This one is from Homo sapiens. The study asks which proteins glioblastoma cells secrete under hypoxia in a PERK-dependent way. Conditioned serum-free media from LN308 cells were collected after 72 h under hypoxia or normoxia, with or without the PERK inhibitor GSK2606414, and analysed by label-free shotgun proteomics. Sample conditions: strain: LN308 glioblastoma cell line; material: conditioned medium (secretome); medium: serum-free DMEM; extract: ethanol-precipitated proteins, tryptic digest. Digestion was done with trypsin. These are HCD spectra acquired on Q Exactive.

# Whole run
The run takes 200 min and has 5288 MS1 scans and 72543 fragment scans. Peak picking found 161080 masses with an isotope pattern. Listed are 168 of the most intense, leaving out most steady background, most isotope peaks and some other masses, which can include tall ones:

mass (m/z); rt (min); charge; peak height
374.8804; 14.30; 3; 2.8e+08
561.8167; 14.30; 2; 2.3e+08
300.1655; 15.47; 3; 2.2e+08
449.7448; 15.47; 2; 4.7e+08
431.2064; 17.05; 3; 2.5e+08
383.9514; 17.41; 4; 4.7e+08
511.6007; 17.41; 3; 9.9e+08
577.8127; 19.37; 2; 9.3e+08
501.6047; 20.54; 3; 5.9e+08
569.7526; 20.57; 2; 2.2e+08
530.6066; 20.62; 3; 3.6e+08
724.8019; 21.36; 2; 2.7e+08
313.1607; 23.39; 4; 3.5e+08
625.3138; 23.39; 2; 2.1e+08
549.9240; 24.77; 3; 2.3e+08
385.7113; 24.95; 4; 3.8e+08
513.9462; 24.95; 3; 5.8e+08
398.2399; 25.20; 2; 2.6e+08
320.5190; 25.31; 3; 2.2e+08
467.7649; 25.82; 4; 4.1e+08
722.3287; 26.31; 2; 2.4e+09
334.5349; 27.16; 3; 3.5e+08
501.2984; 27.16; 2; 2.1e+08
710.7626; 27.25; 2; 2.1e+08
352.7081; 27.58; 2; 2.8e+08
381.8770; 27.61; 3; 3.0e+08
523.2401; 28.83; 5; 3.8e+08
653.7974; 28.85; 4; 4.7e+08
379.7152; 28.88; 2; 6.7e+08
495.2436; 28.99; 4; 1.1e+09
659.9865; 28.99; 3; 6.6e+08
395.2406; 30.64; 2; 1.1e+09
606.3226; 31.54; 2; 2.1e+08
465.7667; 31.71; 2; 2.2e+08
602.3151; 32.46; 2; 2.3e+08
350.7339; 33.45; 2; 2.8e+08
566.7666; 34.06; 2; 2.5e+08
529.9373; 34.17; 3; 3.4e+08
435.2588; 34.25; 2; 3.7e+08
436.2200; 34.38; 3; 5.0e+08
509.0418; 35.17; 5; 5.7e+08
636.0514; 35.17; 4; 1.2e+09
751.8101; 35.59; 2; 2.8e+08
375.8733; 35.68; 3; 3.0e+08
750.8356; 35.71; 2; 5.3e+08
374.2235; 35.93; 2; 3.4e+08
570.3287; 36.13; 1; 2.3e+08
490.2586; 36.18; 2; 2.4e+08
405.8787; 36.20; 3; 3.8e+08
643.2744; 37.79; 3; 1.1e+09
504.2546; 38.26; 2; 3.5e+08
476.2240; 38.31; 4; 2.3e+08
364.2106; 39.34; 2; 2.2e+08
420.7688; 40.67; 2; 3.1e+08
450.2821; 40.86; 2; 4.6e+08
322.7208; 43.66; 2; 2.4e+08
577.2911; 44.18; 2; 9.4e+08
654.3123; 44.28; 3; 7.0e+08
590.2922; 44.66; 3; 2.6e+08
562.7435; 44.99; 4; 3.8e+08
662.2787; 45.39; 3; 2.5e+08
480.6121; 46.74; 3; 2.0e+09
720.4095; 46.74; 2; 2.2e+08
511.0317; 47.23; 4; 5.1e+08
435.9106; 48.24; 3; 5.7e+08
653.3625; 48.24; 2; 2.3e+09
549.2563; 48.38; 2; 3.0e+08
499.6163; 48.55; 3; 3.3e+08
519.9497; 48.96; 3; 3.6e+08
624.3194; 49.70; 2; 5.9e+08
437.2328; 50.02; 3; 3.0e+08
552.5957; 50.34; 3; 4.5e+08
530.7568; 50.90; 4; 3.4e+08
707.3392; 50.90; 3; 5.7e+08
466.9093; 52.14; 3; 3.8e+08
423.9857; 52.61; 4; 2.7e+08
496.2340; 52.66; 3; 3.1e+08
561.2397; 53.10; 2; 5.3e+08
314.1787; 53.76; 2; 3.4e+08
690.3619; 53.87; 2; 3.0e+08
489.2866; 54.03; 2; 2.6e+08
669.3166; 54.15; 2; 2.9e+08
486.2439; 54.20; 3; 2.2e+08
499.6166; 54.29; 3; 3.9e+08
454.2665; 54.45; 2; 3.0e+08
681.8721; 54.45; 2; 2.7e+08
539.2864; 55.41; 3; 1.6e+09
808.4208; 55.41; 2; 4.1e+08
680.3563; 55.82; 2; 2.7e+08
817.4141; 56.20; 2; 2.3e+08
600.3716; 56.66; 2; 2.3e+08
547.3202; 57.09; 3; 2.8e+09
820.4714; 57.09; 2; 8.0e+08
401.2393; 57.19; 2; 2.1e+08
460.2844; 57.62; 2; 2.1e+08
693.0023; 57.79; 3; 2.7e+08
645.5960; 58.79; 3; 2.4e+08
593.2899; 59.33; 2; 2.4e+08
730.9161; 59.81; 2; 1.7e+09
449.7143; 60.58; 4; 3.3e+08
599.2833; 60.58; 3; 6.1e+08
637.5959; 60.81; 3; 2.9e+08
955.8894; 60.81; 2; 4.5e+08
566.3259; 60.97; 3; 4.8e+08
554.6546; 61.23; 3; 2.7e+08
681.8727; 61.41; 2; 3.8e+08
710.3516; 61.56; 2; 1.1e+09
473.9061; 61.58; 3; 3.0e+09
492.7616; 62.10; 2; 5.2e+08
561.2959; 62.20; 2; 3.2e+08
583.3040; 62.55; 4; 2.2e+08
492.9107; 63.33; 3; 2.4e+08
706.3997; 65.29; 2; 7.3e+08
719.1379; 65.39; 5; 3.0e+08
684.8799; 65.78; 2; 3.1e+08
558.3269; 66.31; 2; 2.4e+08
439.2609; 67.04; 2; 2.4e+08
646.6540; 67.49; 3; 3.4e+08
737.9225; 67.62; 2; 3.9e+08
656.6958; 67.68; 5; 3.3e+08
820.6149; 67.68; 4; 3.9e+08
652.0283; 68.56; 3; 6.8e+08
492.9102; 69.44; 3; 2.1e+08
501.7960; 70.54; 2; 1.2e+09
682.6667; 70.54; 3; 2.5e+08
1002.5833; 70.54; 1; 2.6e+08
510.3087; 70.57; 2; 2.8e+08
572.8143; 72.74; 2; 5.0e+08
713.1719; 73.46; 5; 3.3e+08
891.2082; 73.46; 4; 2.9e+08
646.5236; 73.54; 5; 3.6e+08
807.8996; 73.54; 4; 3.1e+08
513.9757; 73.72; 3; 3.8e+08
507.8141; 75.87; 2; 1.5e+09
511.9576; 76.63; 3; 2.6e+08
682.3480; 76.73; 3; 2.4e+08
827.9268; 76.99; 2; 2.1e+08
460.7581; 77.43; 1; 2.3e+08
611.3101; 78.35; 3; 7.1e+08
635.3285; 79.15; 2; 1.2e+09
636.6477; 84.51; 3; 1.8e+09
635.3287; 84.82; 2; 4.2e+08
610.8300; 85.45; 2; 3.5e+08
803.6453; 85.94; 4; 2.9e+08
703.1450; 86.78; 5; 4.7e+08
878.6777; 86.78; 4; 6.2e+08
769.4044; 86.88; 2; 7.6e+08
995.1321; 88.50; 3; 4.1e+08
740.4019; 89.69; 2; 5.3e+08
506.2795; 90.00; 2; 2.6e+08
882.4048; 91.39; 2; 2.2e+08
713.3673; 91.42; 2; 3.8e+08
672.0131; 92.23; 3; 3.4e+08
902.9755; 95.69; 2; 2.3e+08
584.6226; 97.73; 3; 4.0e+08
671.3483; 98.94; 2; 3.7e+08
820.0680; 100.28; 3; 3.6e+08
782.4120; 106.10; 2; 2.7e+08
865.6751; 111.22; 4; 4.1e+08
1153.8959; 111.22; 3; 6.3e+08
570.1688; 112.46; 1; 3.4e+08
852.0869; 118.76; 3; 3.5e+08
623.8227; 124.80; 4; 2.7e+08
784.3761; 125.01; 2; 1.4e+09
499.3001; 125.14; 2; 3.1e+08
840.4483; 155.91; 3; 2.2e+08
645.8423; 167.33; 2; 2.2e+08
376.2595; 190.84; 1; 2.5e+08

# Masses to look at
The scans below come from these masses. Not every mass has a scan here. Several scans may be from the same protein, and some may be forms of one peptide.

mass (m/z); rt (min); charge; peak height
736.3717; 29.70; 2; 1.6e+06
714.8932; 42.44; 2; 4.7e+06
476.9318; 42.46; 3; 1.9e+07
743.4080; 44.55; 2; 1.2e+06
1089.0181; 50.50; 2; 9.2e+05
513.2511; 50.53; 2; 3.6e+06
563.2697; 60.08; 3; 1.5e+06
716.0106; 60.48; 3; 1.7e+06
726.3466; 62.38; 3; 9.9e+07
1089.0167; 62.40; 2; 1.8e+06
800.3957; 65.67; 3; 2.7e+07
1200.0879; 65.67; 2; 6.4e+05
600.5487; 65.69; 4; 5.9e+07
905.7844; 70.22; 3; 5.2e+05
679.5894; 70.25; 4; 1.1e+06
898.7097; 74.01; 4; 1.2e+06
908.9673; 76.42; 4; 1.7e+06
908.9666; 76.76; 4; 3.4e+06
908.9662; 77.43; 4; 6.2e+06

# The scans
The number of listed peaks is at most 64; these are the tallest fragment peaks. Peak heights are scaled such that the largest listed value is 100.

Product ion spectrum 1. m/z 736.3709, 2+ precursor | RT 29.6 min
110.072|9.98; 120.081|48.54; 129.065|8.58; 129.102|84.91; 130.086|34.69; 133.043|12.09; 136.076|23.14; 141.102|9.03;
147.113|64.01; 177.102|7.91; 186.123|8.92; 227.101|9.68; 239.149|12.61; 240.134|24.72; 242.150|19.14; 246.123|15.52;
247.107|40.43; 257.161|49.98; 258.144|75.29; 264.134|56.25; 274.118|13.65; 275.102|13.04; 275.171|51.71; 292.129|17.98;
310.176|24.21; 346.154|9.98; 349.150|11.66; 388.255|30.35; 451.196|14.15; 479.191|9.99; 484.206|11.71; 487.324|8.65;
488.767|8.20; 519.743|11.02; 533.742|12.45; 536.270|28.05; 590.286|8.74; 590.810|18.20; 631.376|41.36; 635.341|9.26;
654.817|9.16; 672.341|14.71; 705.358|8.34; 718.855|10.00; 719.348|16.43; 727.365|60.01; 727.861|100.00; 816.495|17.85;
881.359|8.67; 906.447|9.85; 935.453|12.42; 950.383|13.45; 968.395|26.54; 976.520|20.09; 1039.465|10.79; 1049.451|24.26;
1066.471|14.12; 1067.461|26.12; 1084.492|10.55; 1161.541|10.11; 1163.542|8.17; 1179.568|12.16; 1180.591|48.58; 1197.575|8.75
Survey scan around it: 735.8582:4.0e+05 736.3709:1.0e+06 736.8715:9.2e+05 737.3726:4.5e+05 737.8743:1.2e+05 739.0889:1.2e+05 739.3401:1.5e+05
Candidate peptides:
* QYGFC[+57.0215]K[+57.0215]GSVIQK (more likely than not)
Interpreted peaks: 147.113: y1+, 275.171: y2+, 388.255: y3+, 487.324: y4+, 631.376: y6+, 816.495: y7+, 976.520: y8+, 488.767: y8++, 590.810: y10++, 672.341: y11++, 292.129: b2+, 349.150: b3+, 1084.492: b9+, 1197.575: b10+, 129.102: y1-H2O+, 130.086: y1-NH3+, 257.161: y2-H2O+, 258.144: y2-NH3+, 274.118: b2-H2O+, 275.102: b2-NH3+, 479.191: b4-NH3+, 881.359: b7-NH3+, 968.395: b8-NH3+, 484.206: b8-H2O++, 1066.471: b9-H2O+, 1067.461: b9-NH3+, 533.742: b9-H2O++, 1179.568: b10-H2O+, 590.286: b10-H2O++, 264.134: a2+, 727.365: parent-H2O++, 727.861: parent-NH3++, 242.150: IQ internal, 346.154: C[+57.0215]K[+57.0215] internal, 120.081: imm F, 133.043: imm C(cam), 136.076: imm Y

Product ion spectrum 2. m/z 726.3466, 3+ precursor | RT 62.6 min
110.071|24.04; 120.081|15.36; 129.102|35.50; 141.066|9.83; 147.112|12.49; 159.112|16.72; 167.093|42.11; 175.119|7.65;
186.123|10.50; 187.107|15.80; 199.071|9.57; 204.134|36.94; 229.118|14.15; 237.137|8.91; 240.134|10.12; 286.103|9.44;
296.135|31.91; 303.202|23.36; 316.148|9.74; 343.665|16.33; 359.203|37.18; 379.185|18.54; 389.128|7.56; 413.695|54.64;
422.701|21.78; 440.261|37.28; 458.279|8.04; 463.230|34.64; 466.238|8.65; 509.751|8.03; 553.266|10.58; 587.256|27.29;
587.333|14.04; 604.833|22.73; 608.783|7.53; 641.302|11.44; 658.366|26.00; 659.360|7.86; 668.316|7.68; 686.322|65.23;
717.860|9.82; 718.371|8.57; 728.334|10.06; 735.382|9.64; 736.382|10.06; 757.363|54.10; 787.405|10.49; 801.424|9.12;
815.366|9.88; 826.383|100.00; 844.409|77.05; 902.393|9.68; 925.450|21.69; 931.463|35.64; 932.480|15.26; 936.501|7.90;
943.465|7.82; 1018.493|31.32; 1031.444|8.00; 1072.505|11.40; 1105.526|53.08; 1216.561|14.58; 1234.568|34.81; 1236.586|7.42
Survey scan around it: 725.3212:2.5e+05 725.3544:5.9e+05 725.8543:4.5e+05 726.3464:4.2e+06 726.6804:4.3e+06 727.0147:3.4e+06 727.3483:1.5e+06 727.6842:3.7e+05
Candidate peptides:
* H[+57.0215]TFSGVASVESSSGEAFHVGK (about even)
* [+57.0215]-HTFSGVASVESSSGEAFHVGK (less likely)
Interpreted peaks for the first candidate: 147.112: y1+, 204.134: y2+, 303.202: y3+, 440.261: y4+, 587.333: y5+, 658.366: y6+, 787.405: y7+, 931.463: y9+, 466.238: y9++, 1018.493: y10+, 509.751: y10++, 1105.526: y11+, 553.266: y11++, 1234.568: y12+, 296.135: b2+, 587.256: b5+, 686.322: b6+, 343.665: b6++, 757.363: b7+, 379.185: b7++, 422.701: b8++, 943.465: b9+, 1072.505: b10+, 129.102: y1-H2O+, 186.123: y2-H2O+, 187.107: y2-NH3+, 1216.561: y12-H2O+, 608.783: y12-H2O++, 668.316: b6-H2O+, 826.383: b8-H2O+, 413.695: b8-H2O++, 925.450: b9-H2O+, 463.230: b9-H2O++, 167.093: a1+, 229.118: VE internal, 316.148: SVE internal, 110.071: imm H, 120.081: imm F

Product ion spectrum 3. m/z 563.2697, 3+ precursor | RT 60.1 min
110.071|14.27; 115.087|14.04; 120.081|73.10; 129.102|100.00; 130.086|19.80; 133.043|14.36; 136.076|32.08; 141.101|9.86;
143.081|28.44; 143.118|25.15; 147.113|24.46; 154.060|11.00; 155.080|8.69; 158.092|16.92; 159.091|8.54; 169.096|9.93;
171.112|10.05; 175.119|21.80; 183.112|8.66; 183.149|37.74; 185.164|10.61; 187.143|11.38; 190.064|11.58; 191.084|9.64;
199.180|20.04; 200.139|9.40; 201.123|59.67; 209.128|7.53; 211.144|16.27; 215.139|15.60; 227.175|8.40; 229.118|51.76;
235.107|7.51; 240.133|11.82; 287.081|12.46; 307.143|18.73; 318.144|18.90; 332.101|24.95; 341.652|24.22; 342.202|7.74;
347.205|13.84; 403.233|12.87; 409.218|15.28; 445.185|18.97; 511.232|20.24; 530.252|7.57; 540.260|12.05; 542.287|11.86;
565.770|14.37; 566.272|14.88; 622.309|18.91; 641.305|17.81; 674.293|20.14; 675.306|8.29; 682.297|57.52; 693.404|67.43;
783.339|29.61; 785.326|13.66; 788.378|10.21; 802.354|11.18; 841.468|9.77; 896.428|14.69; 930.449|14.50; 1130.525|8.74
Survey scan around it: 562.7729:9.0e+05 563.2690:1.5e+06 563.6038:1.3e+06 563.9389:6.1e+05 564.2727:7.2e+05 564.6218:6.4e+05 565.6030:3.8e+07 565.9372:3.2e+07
Candidate peptides:
* [+57.0215]-C[+57.0215]NLLAEKQYGFC[+57.0215]K (more likely than not)
Interpreted peaks: 147.113: y1+, 307.143: y2+, 511.232: y4+, 674.293: y5+, 802.354: y6+, 930.449: y7+, 530.252: y8++, 1130.525: y9+, 565.770: y9++, 622.309: y10++, 332.101: b2+, 445.185: b3+, 129.102: y1-H2O+, 130.086: y1-NH3+, 785.326: y6-NH3+, 540.260: b4-H2O+, 190.064: a1+, 120.081: imm F, 133.043: imm C(cam), 136.076: imm Y, 566.272: y9++ 13C

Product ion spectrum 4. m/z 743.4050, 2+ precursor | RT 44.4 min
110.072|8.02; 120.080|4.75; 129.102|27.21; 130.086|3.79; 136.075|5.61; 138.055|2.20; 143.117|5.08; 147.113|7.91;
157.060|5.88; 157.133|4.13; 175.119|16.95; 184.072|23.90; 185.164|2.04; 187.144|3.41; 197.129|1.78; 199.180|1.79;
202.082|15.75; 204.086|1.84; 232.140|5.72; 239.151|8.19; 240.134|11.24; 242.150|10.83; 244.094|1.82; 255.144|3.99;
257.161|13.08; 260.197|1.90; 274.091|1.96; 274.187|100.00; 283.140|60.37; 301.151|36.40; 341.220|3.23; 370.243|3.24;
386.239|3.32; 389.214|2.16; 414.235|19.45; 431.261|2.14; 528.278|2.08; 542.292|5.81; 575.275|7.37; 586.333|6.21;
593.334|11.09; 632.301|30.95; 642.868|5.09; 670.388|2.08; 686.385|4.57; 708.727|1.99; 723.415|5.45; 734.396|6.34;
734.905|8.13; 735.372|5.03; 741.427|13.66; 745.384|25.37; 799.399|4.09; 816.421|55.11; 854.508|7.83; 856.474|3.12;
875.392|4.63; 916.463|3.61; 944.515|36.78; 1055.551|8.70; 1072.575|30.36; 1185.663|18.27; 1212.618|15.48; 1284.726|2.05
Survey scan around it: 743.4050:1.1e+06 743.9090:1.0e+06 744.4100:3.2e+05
Candidate peptides:
* [+57.0215]-GSVIQKALGGEDVR (highly likely)
Interpreted peaks: 175.119: y1+, 274.187: y2+, 389.214: y3+, 575.275: y5+, 632.301: y6+, 745.384: y7+, 816.421: y8+, 944.515: y9+, 1072.575: y10+, 1185.663: y11+, 593.334: y11++, 1284.726: y12+, 642.868: y12++, 686.385: y13++, 202.082: b2+, 301.151: b3+, 414.235: b4+, 542.292: b5+, 670.388: b6+, 741.427: b7+, 854.508: b8+, 1212.618: b12+, 257.161: y2-NH3+, 799.399: y8-NH3+, 1055.551: y10-NH3+, 528.278: y10-NH3++, 184.072: b2-H2O+, 283.140: b3-H2O+, 723.415: b7-H2O+, 386.239: a4+, 734.396: parent-H2O++, 242.150: IQ internal, 244.094: GGE internal, 341.220: VIQ internal, 370.243: IQK internal

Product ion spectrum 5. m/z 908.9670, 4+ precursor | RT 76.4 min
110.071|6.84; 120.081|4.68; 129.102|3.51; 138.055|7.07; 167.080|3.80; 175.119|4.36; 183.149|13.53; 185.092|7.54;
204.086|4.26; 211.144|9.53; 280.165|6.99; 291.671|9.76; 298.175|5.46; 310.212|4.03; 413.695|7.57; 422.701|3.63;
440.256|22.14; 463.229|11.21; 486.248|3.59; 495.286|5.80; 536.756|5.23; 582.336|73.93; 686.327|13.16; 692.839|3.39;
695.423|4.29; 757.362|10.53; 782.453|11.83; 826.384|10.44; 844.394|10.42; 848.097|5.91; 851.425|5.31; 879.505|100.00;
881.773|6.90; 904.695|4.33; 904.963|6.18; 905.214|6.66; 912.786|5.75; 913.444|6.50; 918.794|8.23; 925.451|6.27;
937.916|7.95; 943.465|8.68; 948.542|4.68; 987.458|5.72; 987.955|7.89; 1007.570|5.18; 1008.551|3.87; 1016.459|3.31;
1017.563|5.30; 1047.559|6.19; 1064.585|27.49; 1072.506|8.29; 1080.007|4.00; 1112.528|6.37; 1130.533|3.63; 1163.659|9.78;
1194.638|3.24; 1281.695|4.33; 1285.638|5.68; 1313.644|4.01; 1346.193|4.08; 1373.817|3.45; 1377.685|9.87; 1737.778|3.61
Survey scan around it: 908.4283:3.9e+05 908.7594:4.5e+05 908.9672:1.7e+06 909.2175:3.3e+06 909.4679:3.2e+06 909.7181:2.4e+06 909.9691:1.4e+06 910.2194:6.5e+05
Candidate peptides:
* H[+57.0215]TFSGVASVESSSGEAFHVGKTPIVGQPSIPGGPVR (about even)
Interpreted peaks: 175.119: y1+, 582.336: y6+, 291.671: y6++, 695.423: y7+, 782.453: y8+, 879.505: y9+, 440.256: y9++, 1007.570: y10+, 1064.585: y11+, 1163.659: y12+, 948.542: y19++, 686.327: b6+, 757.362: b7+, 844.394: b8+, 422.701: b8++, 943.465: b9+, 1072.506: b10+, 536.756: b10++, 1737.778: b17+, 937.916: b18++, 987.458: b19++, 1080.007: b21++, 1130.533: b22++, 1313.644: b26++, 1377.685: b27++, 918.794: b27+++, 495.286: y10-H2O++, 1047.559: y11-NH3+, 826.384: b8-H2O+, 413.695: b8-H2O++, 925.451: b9-H2O+, 463.229: b9-H2O++, 167.080: PS-H2O internal, 183.149: PI-CO internal, 185.092: PS internal, 211.144: PI internal, 280.165: PSI-H2O internal, 298.175: PSI internal, 310.212: PIV internal, 110.071: imm H, 120.081: imm F, 987.955: b19++ 13C

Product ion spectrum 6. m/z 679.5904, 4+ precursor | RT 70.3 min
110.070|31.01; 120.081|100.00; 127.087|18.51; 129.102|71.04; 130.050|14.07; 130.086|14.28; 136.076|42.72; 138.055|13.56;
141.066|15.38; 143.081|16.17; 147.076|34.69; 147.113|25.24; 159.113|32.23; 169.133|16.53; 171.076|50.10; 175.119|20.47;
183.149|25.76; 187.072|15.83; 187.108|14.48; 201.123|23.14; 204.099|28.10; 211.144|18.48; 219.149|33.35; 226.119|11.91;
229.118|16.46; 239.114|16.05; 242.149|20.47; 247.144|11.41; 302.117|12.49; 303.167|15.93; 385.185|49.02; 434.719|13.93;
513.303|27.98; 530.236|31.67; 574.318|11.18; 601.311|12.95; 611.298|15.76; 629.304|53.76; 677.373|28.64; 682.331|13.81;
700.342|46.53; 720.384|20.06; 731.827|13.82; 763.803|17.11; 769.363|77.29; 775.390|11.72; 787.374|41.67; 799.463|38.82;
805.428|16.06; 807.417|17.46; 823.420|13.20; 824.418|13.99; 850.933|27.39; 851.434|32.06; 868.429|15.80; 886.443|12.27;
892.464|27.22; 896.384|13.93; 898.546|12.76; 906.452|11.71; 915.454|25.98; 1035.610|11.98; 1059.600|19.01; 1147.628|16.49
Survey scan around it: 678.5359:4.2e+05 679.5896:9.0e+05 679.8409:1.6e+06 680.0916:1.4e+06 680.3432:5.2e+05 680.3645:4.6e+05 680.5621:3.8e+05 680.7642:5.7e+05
Candidate peptides:
* HTFSGVASVESSSGEAFHVGKTPIVGQ (almost certain)
Interpreted peaks: 147.076: y1+, 204.099: y2+, 303.167: y3+, 513.303: y5+, 799.463: y8+, 720.384: y14++, 807.417: y16++, 850.933: y17++, 915.454: y18++, 239.114: b2+, 530.236: b5+, 629.304: b6+, 700.342: b7+, 787.374: b8+, 886.443: b9+, 731.827: b15++, 130.050: y1-NH3+, 187.072: y2-NH3+, 906.452: y18-H2O++, 611.298: b6-H2O+, 682.331: b7-H2O+, 769.363: b8-H2O+, 385.185: b8-H2O++, 868.429: b9-H2O+, 434.719: b9-H2O++, 601.311: a6+, 159.113: SV-CO internal, 183.149: PI-CO internal, 187.108: SV internal, 201.123: VE-CO internal, 211.144: PI internal, 229.118: VE internal, 110.070: imm H, 120.081: imm F, 851.434: y17++ 13C

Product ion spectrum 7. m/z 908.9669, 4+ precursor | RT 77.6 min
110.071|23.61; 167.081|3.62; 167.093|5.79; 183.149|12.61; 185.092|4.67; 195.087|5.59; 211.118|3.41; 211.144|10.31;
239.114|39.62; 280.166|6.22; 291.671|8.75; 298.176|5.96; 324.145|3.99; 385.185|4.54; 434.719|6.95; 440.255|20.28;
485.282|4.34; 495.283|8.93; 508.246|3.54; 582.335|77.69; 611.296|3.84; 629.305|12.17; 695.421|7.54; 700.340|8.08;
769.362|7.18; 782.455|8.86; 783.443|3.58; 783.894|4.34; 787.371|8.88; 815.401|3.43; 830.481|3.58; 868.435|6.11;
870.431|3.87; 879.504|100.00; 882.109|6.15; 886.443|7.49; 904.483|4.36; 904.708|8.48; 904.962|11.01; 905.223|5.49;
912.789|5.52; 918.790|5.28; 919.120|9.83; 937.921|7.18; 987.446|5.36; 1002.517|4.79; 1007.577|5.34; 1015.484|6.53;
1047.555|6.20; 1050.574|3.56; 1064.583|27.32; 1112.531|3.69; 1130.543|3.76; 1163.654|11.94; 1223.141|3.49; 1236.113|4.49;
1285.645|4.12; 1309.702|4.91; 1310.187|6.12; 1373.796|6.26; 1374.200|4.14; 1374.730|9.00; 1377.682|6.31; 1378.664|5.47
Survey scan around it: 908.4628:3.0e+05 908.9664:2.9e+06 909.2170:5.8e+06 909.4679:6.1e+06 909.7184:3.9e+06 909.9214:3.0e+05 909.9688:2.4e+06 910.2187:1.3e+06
Compared with scan 6, the neutral mass is about 917.51 Da heavier. Recurring here: scan 6's b2+, b6+, b7+, b8+ and b9+. Moved by the same mass, divided by the ion's charge: scan 6's y1+ to 1064.583 (y11+ here), y17++ to 1309.702 (y26++ here), y18++ to 1374.200 (y27++ here).
Candidate peptides:
* HTFSGVASVESSSGEAFH[+57.0215]VGKTPIVGQPSIPGGPVR (about even)
Interpreted peaks: 485.282: y5+, 582.335: y6+, 291.671: y6++, 695.421: y7+, 782.455: y8+, 879.504: y9+, 440.255: y9++, 1007.577: y10+, 1064.583: y11+, 1163.654: y12+, 1373.796: y14+, 830.481: y17++, 1050.574: y20++, 1309.702: y26++, 1374.200: y27++, 239.114: b2+, 629.305: b6+, 700.340: b7+, 787.371: b8+, 886.443: b9+, 1015.484: b10+, 508.246: b10++, 937.921: b18++, 987.446: b19++, 1130.543: b22++, 1377.682: b27++, 918.790: b27+++, 495.283: y10-H2O++, 1047.555: y11-NH3+, 611.296: b6-H2O+, 769.362: b8-H2O+, 385.185: b8-H2O++, 868.435: b9-H2O+, 434.719: b9-H2O++, 211.118: a2+, 904.708: parent-NH3++++, 167.081: PS-H2O internal, 183.149: PI-CO internal, 185.092: PS internal, 211.144: PI internal, 280.166: PSI-H2O internal, 298.176: PSI internal, 110.071: imm H, 904.962: parent-NH3++++ 13C, 919.120: b27+++ 13C

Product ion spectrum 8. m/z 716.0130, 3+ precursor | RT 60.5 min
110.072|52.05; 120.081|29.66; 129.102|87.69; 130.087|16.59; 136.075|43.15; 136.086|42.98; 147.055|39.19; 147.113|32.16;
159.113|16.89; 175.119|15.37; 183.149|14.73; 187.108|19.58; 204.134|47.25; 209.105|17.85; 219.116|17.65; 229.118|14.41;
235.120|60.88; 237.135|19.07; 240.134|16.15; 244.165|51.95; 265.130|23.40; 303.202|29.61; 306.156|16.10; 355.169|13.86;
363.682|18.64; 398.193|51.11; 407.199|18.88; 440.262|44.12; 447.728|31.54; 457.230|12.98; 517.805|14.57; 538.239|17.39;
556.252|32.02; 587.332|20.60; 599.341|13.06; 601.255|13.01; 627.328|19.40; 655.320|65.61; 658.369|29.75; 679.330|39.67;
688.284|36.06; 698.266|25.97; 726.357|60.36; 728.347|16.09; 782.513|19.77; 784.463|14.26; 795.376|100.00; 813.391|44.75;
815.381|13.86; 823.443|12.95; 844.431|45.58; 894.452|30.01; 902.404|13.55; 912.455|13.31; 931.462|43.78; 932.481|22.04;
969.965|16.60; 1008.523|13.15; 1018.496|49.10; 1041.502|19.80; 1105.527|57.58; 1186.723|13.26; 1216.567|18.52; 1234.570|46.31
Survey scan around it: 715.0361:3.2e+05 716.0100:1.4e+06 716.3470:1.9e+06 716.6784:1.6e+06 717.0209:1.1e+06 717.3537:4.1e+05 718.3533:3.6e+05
Candidate peptides:
* [+26.0157]-HTFSGVASVESSSGEAFHVGK (about even)
Interpreted peaks: 147.113: y1+, 204.134: y2+, 303.202: y3+, 440.262: y4+, 587.332: y5+, 658.369: y6+, 844.431: y8+, 931.462: y9+, 1018.496: y10+, 1105.527: y11+, 1234.570: y12+, 265.130: b2+, 556.252: b5+, 655.320: b6+, 726.357: b7+, 363.682: b7++, 813.391: b8+, 407.199: b8++, 912.455: b9+, 1041.502: b10+, 129.102: y1-H2O+, 130.087: y1-NH3+, 187.108: y2-NH3+, 457.230: y9-H2O++, 1216.567: y12-H2O+, 538.239: b5-H2O+, 795.376: b8-H2O+, 398.193: b8-H2O++, 894.452: b9-H2O+, 447.728: b9-H2O++, 136.086: a1+, 237.135: a2+, 627.328: a6+, 229.118: VE internal, 110.072: imm H, 120.081: imm F

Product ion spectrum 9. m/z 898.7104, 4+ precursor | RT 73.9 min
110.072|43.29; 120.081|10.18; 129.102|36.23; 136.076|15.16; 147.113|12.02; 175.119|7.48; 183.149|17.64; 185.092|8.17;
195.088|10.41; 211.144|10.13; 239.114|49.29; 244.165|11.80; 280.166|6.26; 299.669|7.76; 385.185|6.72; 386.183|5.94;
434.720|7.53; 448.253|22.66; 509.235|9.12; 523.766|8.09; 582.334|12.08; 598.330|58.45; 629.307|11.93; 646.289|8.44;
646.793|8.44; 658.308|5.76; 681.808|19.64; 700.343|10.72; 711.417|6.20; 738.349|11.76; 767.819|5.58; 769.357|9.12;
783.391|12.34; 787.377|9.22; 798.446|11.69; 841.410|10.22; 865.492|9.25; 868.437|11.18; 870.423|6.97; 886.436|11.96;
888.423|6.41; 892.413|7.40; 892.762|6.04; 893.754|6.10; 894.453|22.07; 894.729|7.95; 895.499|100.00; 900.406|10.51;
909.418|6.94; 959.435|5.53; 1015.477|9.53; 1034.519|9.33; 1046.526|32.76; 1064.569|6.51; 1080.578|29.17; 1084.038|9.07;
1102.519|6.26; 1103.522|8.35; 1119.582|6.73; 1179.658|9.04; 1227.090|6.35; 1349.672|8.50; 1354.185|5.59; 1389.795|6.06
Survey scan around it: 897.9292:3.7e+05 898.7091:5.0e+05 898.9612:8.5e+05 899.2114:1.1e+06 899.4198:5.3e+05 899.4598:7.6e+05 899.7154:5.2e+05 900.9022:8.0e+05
Candidate peptides:
* HTFSGVASVESSSGEAFHVGKTPIVGQPSIP[+15.9949]GGPVR (less likely)
Interpreted peaks: 175.119: y1+, 598.330: y6+, 299.669: y6++, 711.417: y7+, 798.446: y8+, 895.499: y9+, 448.253: y9++, 1080.578: y11+, 1179.658: y12+, 1389.795: y14+, 239.114: b2+, 386.183: b3+, 629.307: b6+, 700.343: b7+, 787.377: b8+, 886.436: b9+, 1015.477: b10+, 1102.519: b11+, 909.418: b18++, 769.357: b8-H2O+, 385.185: b8-H2O++, 868.437: b9-H2O+, 434.720: b9-H2O++, 658.308: b14-H2O++, 900.406: b18-H2O++, 894.453: parent-NH3++++, 183.149: PI-CO internal, 185.092: PS internal, 211.144: PI internal, 110.072: imm H, 120.081: imm F, 1103.522: b11+ 13C

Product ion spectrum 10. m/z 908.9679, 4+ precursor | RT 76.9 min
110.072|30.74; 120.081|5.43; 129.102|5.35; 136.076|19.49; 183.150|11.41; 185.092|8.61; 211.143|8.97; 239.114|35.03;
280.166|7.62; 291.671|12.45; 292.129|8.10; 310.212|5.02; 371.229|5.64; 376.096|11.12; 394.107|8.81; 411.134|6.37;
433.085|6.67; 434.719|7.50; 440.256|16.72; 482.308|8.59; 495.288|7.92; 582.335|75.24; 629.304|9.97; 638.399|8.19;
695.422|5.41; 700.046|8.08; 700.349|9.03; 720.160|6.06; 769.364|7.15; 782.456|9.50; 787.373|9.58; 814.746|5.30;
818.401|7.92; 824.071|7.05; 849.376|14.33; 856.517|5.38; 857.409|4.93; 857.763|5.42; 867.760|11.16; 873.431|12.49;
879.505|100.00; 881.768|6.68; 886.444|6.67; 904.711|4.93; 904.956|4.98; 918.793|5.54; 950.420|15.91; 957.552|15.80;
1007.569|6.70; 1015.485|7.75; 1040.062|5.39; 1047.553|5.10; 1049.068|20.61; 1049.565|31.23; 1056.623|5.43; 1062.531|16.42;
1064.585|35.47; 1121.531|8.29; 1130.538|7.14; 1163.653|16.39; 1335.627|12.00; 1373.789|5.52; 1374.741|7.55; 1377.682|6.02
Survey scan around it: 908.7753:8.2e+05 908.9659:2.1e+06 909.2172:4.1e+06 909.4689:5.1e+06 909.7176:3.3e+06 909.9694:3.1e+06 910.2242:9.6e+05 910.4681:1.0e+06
Candidate peptides:
* HTFSGVASVESSSGEAFH[+57.0215]VGKTPIVGQPSIPGGPVR (less likely)
* HTFSGVASVESSSGEAFHVGK[+57.0215]TPIVGQPSIPGGPVR (less likely)
Interpreted peaks for the first candidate: 582.335: y6+, 291.671: y6++, 695.422: y7+, 782.456: y8+, 879.505: y9+, 440.256: y9++, 1007.569: y10+, 1064.585: y11+, 1163.653: y12+, 1373.789: y14+, 239.114: b2+, 629.304: b6+, 787.373: b8+, 886.444: b9+, 1015.485: b10+, 1130.538: b22++, 824.071: b24+++, 1377.682: b27++, 918.793: b27+++, 1047.553: y11-NH3+, 769.364: b8-H2O+, 434.719: b9-H2O++, 1121.531: b22-H2O++, 904.711: parent-NH3++++, 183.150: PI-CO internal, 185.092: PS internal, 211.143: PI internal, 292.129: FSG internal, 310.212: PIV internal, 110.072: imm H, 120.081: imm F, 904.956: parent-NH3++++ 13C

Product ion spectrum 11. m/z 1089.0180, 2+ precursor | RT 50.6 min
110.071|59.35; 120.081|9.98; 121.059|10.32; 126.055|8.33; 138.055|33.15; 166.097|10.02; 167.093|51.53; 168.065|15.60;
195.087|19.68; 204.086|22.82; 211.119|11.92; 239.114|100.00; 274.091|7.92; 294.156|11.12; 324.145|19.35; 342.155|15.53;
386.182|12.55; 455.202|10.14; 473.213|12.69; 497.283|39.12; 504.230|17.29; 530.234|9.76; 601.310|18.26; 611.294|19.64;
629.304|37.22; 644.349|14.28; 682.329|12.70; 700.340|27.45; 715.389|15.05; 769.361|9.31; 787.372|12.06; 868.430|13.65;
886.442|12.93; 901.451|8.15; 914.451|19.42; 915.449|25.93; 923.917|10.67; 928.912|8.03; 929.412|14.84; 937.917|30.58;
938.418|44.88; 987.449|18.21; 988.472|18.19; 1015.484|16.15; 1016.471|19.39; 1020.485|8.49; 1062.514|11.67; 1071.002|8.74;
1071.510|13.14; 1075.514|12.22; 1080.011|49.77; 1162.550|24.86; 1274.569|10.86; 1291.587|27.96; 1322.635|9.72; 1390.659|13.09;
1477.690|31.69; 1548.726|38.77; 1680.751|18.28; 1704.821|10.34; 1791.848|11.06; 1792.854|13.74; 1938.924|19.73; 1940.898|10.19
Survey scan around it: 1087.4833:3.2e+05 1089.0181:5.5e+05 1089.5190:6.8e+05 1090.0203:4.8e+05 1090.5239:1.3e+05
Relative to scan 6, the neutral mass is about 538.31 Da lighter. The peaks in common include that scan's b2+, b5+, b6+, b7+, b8+ and b9+.
Candidate peptides:
* HTFSGVASVESSSGEAFH[+57.0215]VGK (highly likely)
Interpreted peaks: 497.283: y4+, 644.349: y5+, 715.389: y6+, 901.451: y8+, 1075.514: y10+, 1162.550: y11+, 1291.587: y12+, 1390.659: y13+, 1477.690: y14+, 1548.726: y15+, 1704.821: y17+, 1791.848: y18+, 1938.924: y19+, 1020.485: y20++, 239.114: b2+, 386.182: b3+, 473.213: b4+, 530.234: b5+, 629.304: b6+, 700.340: b7+, 787.372: b8+, 886.442: b9+, 1015.484: b10+, 1680.751: b17+, 937.917: b18++, 987.449: b19++, 1274.569: y12-NH3+, 455.202: b4-H2O+, 611.294: b6-H2O+, 682.329: b7-H2O+, 769.361: b8-H2O+, 868.430: b9-H2O+, 928.912: b18-H2O++, 211.119: a2+, 601.310: a6+, 1080.011: parent-H2O++, 294.156: H[+57.0215]V internal, 342.155: FH[+57.0215] internal, 110.071: imm H, 120.081: imm F, 929.412: b18-H2O++ 13C, 938.418: b18++ 13C, 1792.854: y18+ 13C

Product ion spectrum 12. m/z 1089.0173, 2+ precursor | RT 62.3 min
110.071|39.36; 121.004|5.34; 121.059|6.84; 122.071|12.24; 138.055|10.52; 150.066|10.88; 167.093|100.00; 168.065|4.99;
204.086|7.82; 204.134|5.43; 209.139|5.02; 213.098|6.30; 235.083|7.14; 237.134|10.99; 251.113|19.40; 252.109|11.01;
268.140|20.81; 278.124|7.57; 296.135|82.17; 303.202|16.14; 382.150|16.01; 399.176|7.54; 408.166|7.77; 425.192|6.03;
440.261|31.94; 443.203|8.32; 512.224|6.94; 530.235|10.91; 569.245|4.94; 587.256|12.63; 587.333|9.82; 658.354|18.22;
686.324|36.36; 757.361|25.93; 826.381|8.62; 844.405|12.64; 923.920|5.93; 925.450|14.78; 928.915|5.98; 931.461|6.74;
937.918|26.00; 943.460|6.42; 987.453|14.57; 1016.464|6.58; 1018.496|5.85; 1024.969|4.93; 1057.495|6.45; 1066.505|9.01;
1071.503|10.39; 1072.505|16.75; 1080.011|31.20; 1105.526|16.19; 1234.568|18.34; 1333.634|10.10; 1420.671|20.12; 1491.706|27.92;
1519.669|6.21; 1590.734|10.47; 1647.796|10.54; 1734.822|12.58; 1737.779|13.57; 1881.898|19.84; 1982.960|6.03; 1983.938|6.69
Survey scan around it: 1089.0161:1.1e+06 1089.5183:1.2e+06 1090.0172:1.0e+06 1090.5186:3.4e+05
Candidate peptides:
* H[+57.0215]TFSGVASVESSSGEAFHVGK (about even)
* [+57.0215]-HTFSGVASVESSSGEAFHVGK (about even)
Interpreted peaks for the first candidate: 204.134: y2+, 303.202: y3+, 440.261: y4+, 587.333: y5+, 931.461: y9+, 1018.496: y10+, 1105.526: y11+, 1234.568: y12+, 1333.634: y13+, 1420.671: y14+, 1491.706: y15+, 1647.796: y17+, 1734.822: y18+, 1881.898: y19+, 1982.960: y20+, 296.135: b2+, 443.203: b3+, 530.235: b4+, 587.256: b5+, 686.324: b6+, 757.361: b7+, 943.460: b9+, 1072.505: b10+, 1519.669: b15+, 1737.779: b17+, 937.918: b18++, 987.453: b19++, 278.124: b2-H2O+, 425.192: b3-H2O+, 512.224: b4-H2O+, 569.245: b5-H2O+, 826.381: b8-H2O+, 925.450: b9-H2O+, 928.915: b18-H2O++, 167.093: a1+, 268.140: a2+, 1080.011: parent-H2O++, 209.139: HV-CO internal, 237.134: HV internal, 110.071: imm H

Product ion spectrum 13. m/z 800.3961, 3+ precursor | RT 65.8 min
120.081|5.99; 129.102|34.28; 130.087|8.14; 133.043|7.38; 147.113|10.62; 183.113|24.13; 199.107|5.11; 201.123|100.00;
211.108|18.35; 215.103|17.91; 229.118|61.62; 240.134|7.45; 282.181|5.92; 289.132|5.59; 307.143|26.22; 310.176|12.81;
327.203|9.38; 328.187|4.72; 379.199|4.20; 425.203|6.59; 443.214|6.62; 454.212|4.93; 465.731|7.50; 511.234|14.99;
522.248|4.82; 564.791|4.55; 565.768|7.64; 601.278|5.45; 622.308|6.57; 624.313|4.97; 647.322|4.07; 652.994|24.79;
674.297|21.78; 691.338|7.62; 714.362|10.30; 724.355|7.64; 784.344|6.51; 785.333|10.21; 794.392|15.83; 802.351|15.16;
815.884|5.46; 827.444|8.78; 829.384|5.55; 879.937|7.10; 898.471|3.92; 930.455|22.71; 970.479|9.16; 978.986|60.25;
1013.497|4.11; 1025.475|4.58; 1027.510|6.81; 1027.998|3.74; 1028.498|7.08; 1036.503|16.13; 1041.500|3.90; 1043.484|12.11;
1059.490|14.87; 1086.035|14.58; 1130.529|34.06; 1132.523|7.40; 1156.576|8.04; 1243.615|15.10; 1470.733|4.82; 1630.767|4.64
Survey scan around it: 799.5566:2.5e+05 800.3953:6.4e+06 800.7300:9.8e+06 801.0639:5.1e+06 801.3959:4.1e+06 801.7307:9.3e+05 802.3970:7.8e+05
Candidate peptides:
* EVVDPTKC[+57.0215]NLLAEKQYGFC[+57.0215]K (almost certain)
Interpreted peaks: 147.113: y1+, 307.143: y2+, 454.212: y3+, 511.234: y4+, 674.297: y5+, 802.351: y6+, 930.455: y7+, 465.731: y7++, 1059.490: y8+, 1130.529: y9+, 565.768: y9++, 1243.615: y10+, 622.308: y10++, 1470.733: y12+, 1630.767: y13+, 815.884: y13++, 879.937: y14++, 978.986: y16++, 1036.503: y17++, 691.338: y17+++, 1086.035: y18++, 724.355: y18+++, 229.118: b2+, 328.187: b3+, 443.214: b4+, 1043.484: b9+, 522.248: b9++, 1156.576: b10+, 129.102: y1-H2O+, 130.087: y1-NH3+, 289.132: y2-H2O+, 785.333: y6-NH3+, 970.479: y16-NH3++, 1027.998: y17-NH3++, 211.108: b2-H2O+, 310.176: b3-H2O+, 425.203: b4-H2O+, 1025.475: b9-H2O+, 201.123: a2+, 794.392: parent-H2O+++, 199.107: PT internal, 215.103: VD internal, 327.203: PTK internal, 601.278: PTKC[+57.0215]N internal, 714.362: PTKC[+57.0215]NL internal, 120.081: imm F, 133.043: imm C(cam), 1028.498: y17-NH3++ 13C

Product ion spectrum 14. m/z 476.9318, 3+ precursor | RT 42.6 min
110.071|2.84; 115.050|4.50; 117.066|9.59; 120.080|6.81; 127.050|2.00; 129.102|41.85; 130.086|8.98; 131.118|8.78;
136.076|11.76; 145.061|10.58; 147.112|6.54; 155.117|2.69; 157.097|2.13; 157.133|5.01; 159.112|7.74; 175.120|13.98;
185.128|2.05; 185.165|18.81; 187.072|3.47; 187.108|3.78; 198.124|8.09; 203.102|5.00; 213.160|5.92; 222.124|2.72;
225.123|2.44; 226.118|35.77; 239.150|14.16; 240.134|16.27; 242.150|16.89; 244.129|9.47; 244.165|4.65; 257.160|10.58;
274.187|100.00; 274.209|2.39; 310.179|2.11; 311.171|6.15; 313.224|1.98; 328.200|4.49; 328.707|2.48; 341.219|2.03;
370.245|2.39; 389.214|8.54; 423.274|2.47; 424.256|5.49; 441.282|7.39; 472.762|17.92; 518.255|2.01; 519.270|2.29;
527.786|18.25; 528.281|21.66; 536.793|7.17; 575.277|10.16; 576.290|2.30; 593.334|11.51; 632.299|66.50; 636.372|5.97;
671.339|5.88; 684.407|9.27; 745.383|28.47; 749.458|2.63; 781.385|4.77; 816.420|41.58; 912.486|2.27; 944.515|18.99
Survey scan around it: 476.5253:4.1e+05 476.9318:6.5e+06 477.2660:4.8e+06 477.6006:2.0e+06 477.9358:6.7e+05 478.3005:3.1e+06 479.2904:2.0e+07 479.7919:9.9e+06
Relative to scan 4, the neutral mass is about 57.02 Da lighter. Recurring here: that scan's y2+, y3+, y5+, y6+, y7+, y8+, y9+ and y11++. Shifted by that mass: scan 4's b2+ to 145.061, b3+ to 244.129, b7+ to 684.407.
Candidate peptides:
* GSVIQKALGGEDVR (almost certain)
Interpreted peaks: 175.120: y1+, 274.187: y2+, 389.214: y3+, 518.255: y4+, 575.277: y5+, 632.299: y6+, 745.383: y7+, 816.420: y8+, 944.515: y9+, 472.762: y9++, 536.793: y10++, 593.334: y11++, 145.061: b2+, 244.129: b3+, 684.407: b7+, 257.160: y2-NH3+, 527.786: y10-H2O++, 528.281: y10-NH3++, 127.050: b2-H2O+, 226.118: b3-H2O+, 117.066: a2+, 115.050: GG internal, 157.133: AL-CO internal, 159.112: SV-CO internal, 185.128: AL internal, 185.165: VI-CO internal, 187.072: GE internal, 187.108: SV internal, 213.160: VI internal, 242.150: IQ internal, 313.224: KAL internal, 328.200: QKA internal, 341.219: VIQ internal, 370.245: IQK internal, 441.282: IQKA internal

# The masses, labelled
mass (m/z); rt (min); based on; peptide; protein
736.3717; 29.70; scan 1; QYGFC[+57.0215]K[+57.0215]GSVIQK (uncertain); AHSG of Bos taurus, a contaminant, if the peptide is right
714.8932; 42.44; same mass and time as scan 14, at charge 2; GSVIQKALGGEDVR; AHSG of Bos taurus, a contaminant
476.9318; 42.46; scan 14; GSVIQKALGGEDVR; AHSG of Bos taurus, a contaminant
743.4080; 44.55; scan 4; [+57.0215]-GSVIQKALGGEDVR; AHSG of Bos taurus, a contaminant
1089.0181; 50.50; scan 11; HTFSGVASVESSSGEAFH[+57.0215]VGK; AHSG of Bos taurus, a contaminant
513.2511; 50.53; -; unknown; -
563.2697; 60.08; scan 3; [+57.0215]-C[+57.0215]NLLAEKQYGFC[+57.0215]K (uncertain); AHSG of Bos taurus, a contaminant, if the peptide is right
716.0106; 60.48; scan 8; [+26.0157]-HTFSGVASVESSSGEAFHVGK (uncertain); AHSG of Bos taurus, a contaminant, if the peptide is right
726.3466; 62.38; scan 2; H[+57.0215]TFSGVASVESSSGEAFHVGK (uncertain); AHSG of Bos taurus, a contaminant, if the peptide is right
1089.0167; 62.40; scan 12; H[+57.0215]TFSGVASVESSSGEAFHVGK (site uncertain); AHSG of Bos taurus, a contaminant
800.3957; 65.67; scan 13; EVVDPTKC[+57.0215]NLLAEKQYGFC[+57.0215]K; AHSG of Bos taurus, a contaminant
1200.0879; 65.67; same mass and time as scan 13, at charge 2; EVVDPTKC[+57.0215]NLLAEKQYGFC[+57.0215]K; AHSG of Bos taurus, a contaminant
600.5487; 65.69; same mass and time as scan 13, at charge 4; EVVDPTKC[+57.0215]NLLAEKQYGFC[+57.0215]K; AHSG of Bos taurus, a contaminant
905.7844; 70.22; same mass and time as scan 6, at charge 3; HTFSGVASVESSSGEAFHVGKTPIVGQ; AHSG of Bos taurus, a contaminant
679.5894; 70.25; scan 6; HTFSGVASVESSSGEAFHVGKTPIVGQ; AHSG of Bos taurus, a contaminant
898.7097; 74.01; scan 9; HTFSGVASVESSSGEAFHVGKTPIVGQPSIP[+15.9949]GGPVR (only a guess); AHSG of Bos taurus, a contaminant, if the peptide is right
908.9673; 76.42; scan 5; H[+57.0215]TFSGVASVESSSGEAFHVGKTPIVGQPSIPGGPVR (uncertain); AHSG of Bos taurus, a contaminant, if the peptide is right
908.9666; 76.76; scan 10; HTFSGVASVESSSGEAFH[+57.0215]VGKTPIVGQPSIPGGPVR (only a guess); AHSG of Bos taurus, a contaminant, if the peptide is right
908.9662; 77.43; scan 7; HTFSGVASVESSSGEAFH[+57.0215]VGKTPIVGQPSIPGGPVR (uncertain); AHSG of Bos taurus, a contaminant, if the peptide is right

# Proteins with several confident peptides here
- Scans 4, 6, 11, 12, 13 and 14: 4 peptides of Alpha-2-HS-glycoprotein (AHSG, P12763, Bos taurus), a common contaminant. These scans cover residues 212-245 and 313-339 of its 359 residues. Scans 1, 2, 3, 5, 7, 8, 9 and 10 may belong here too.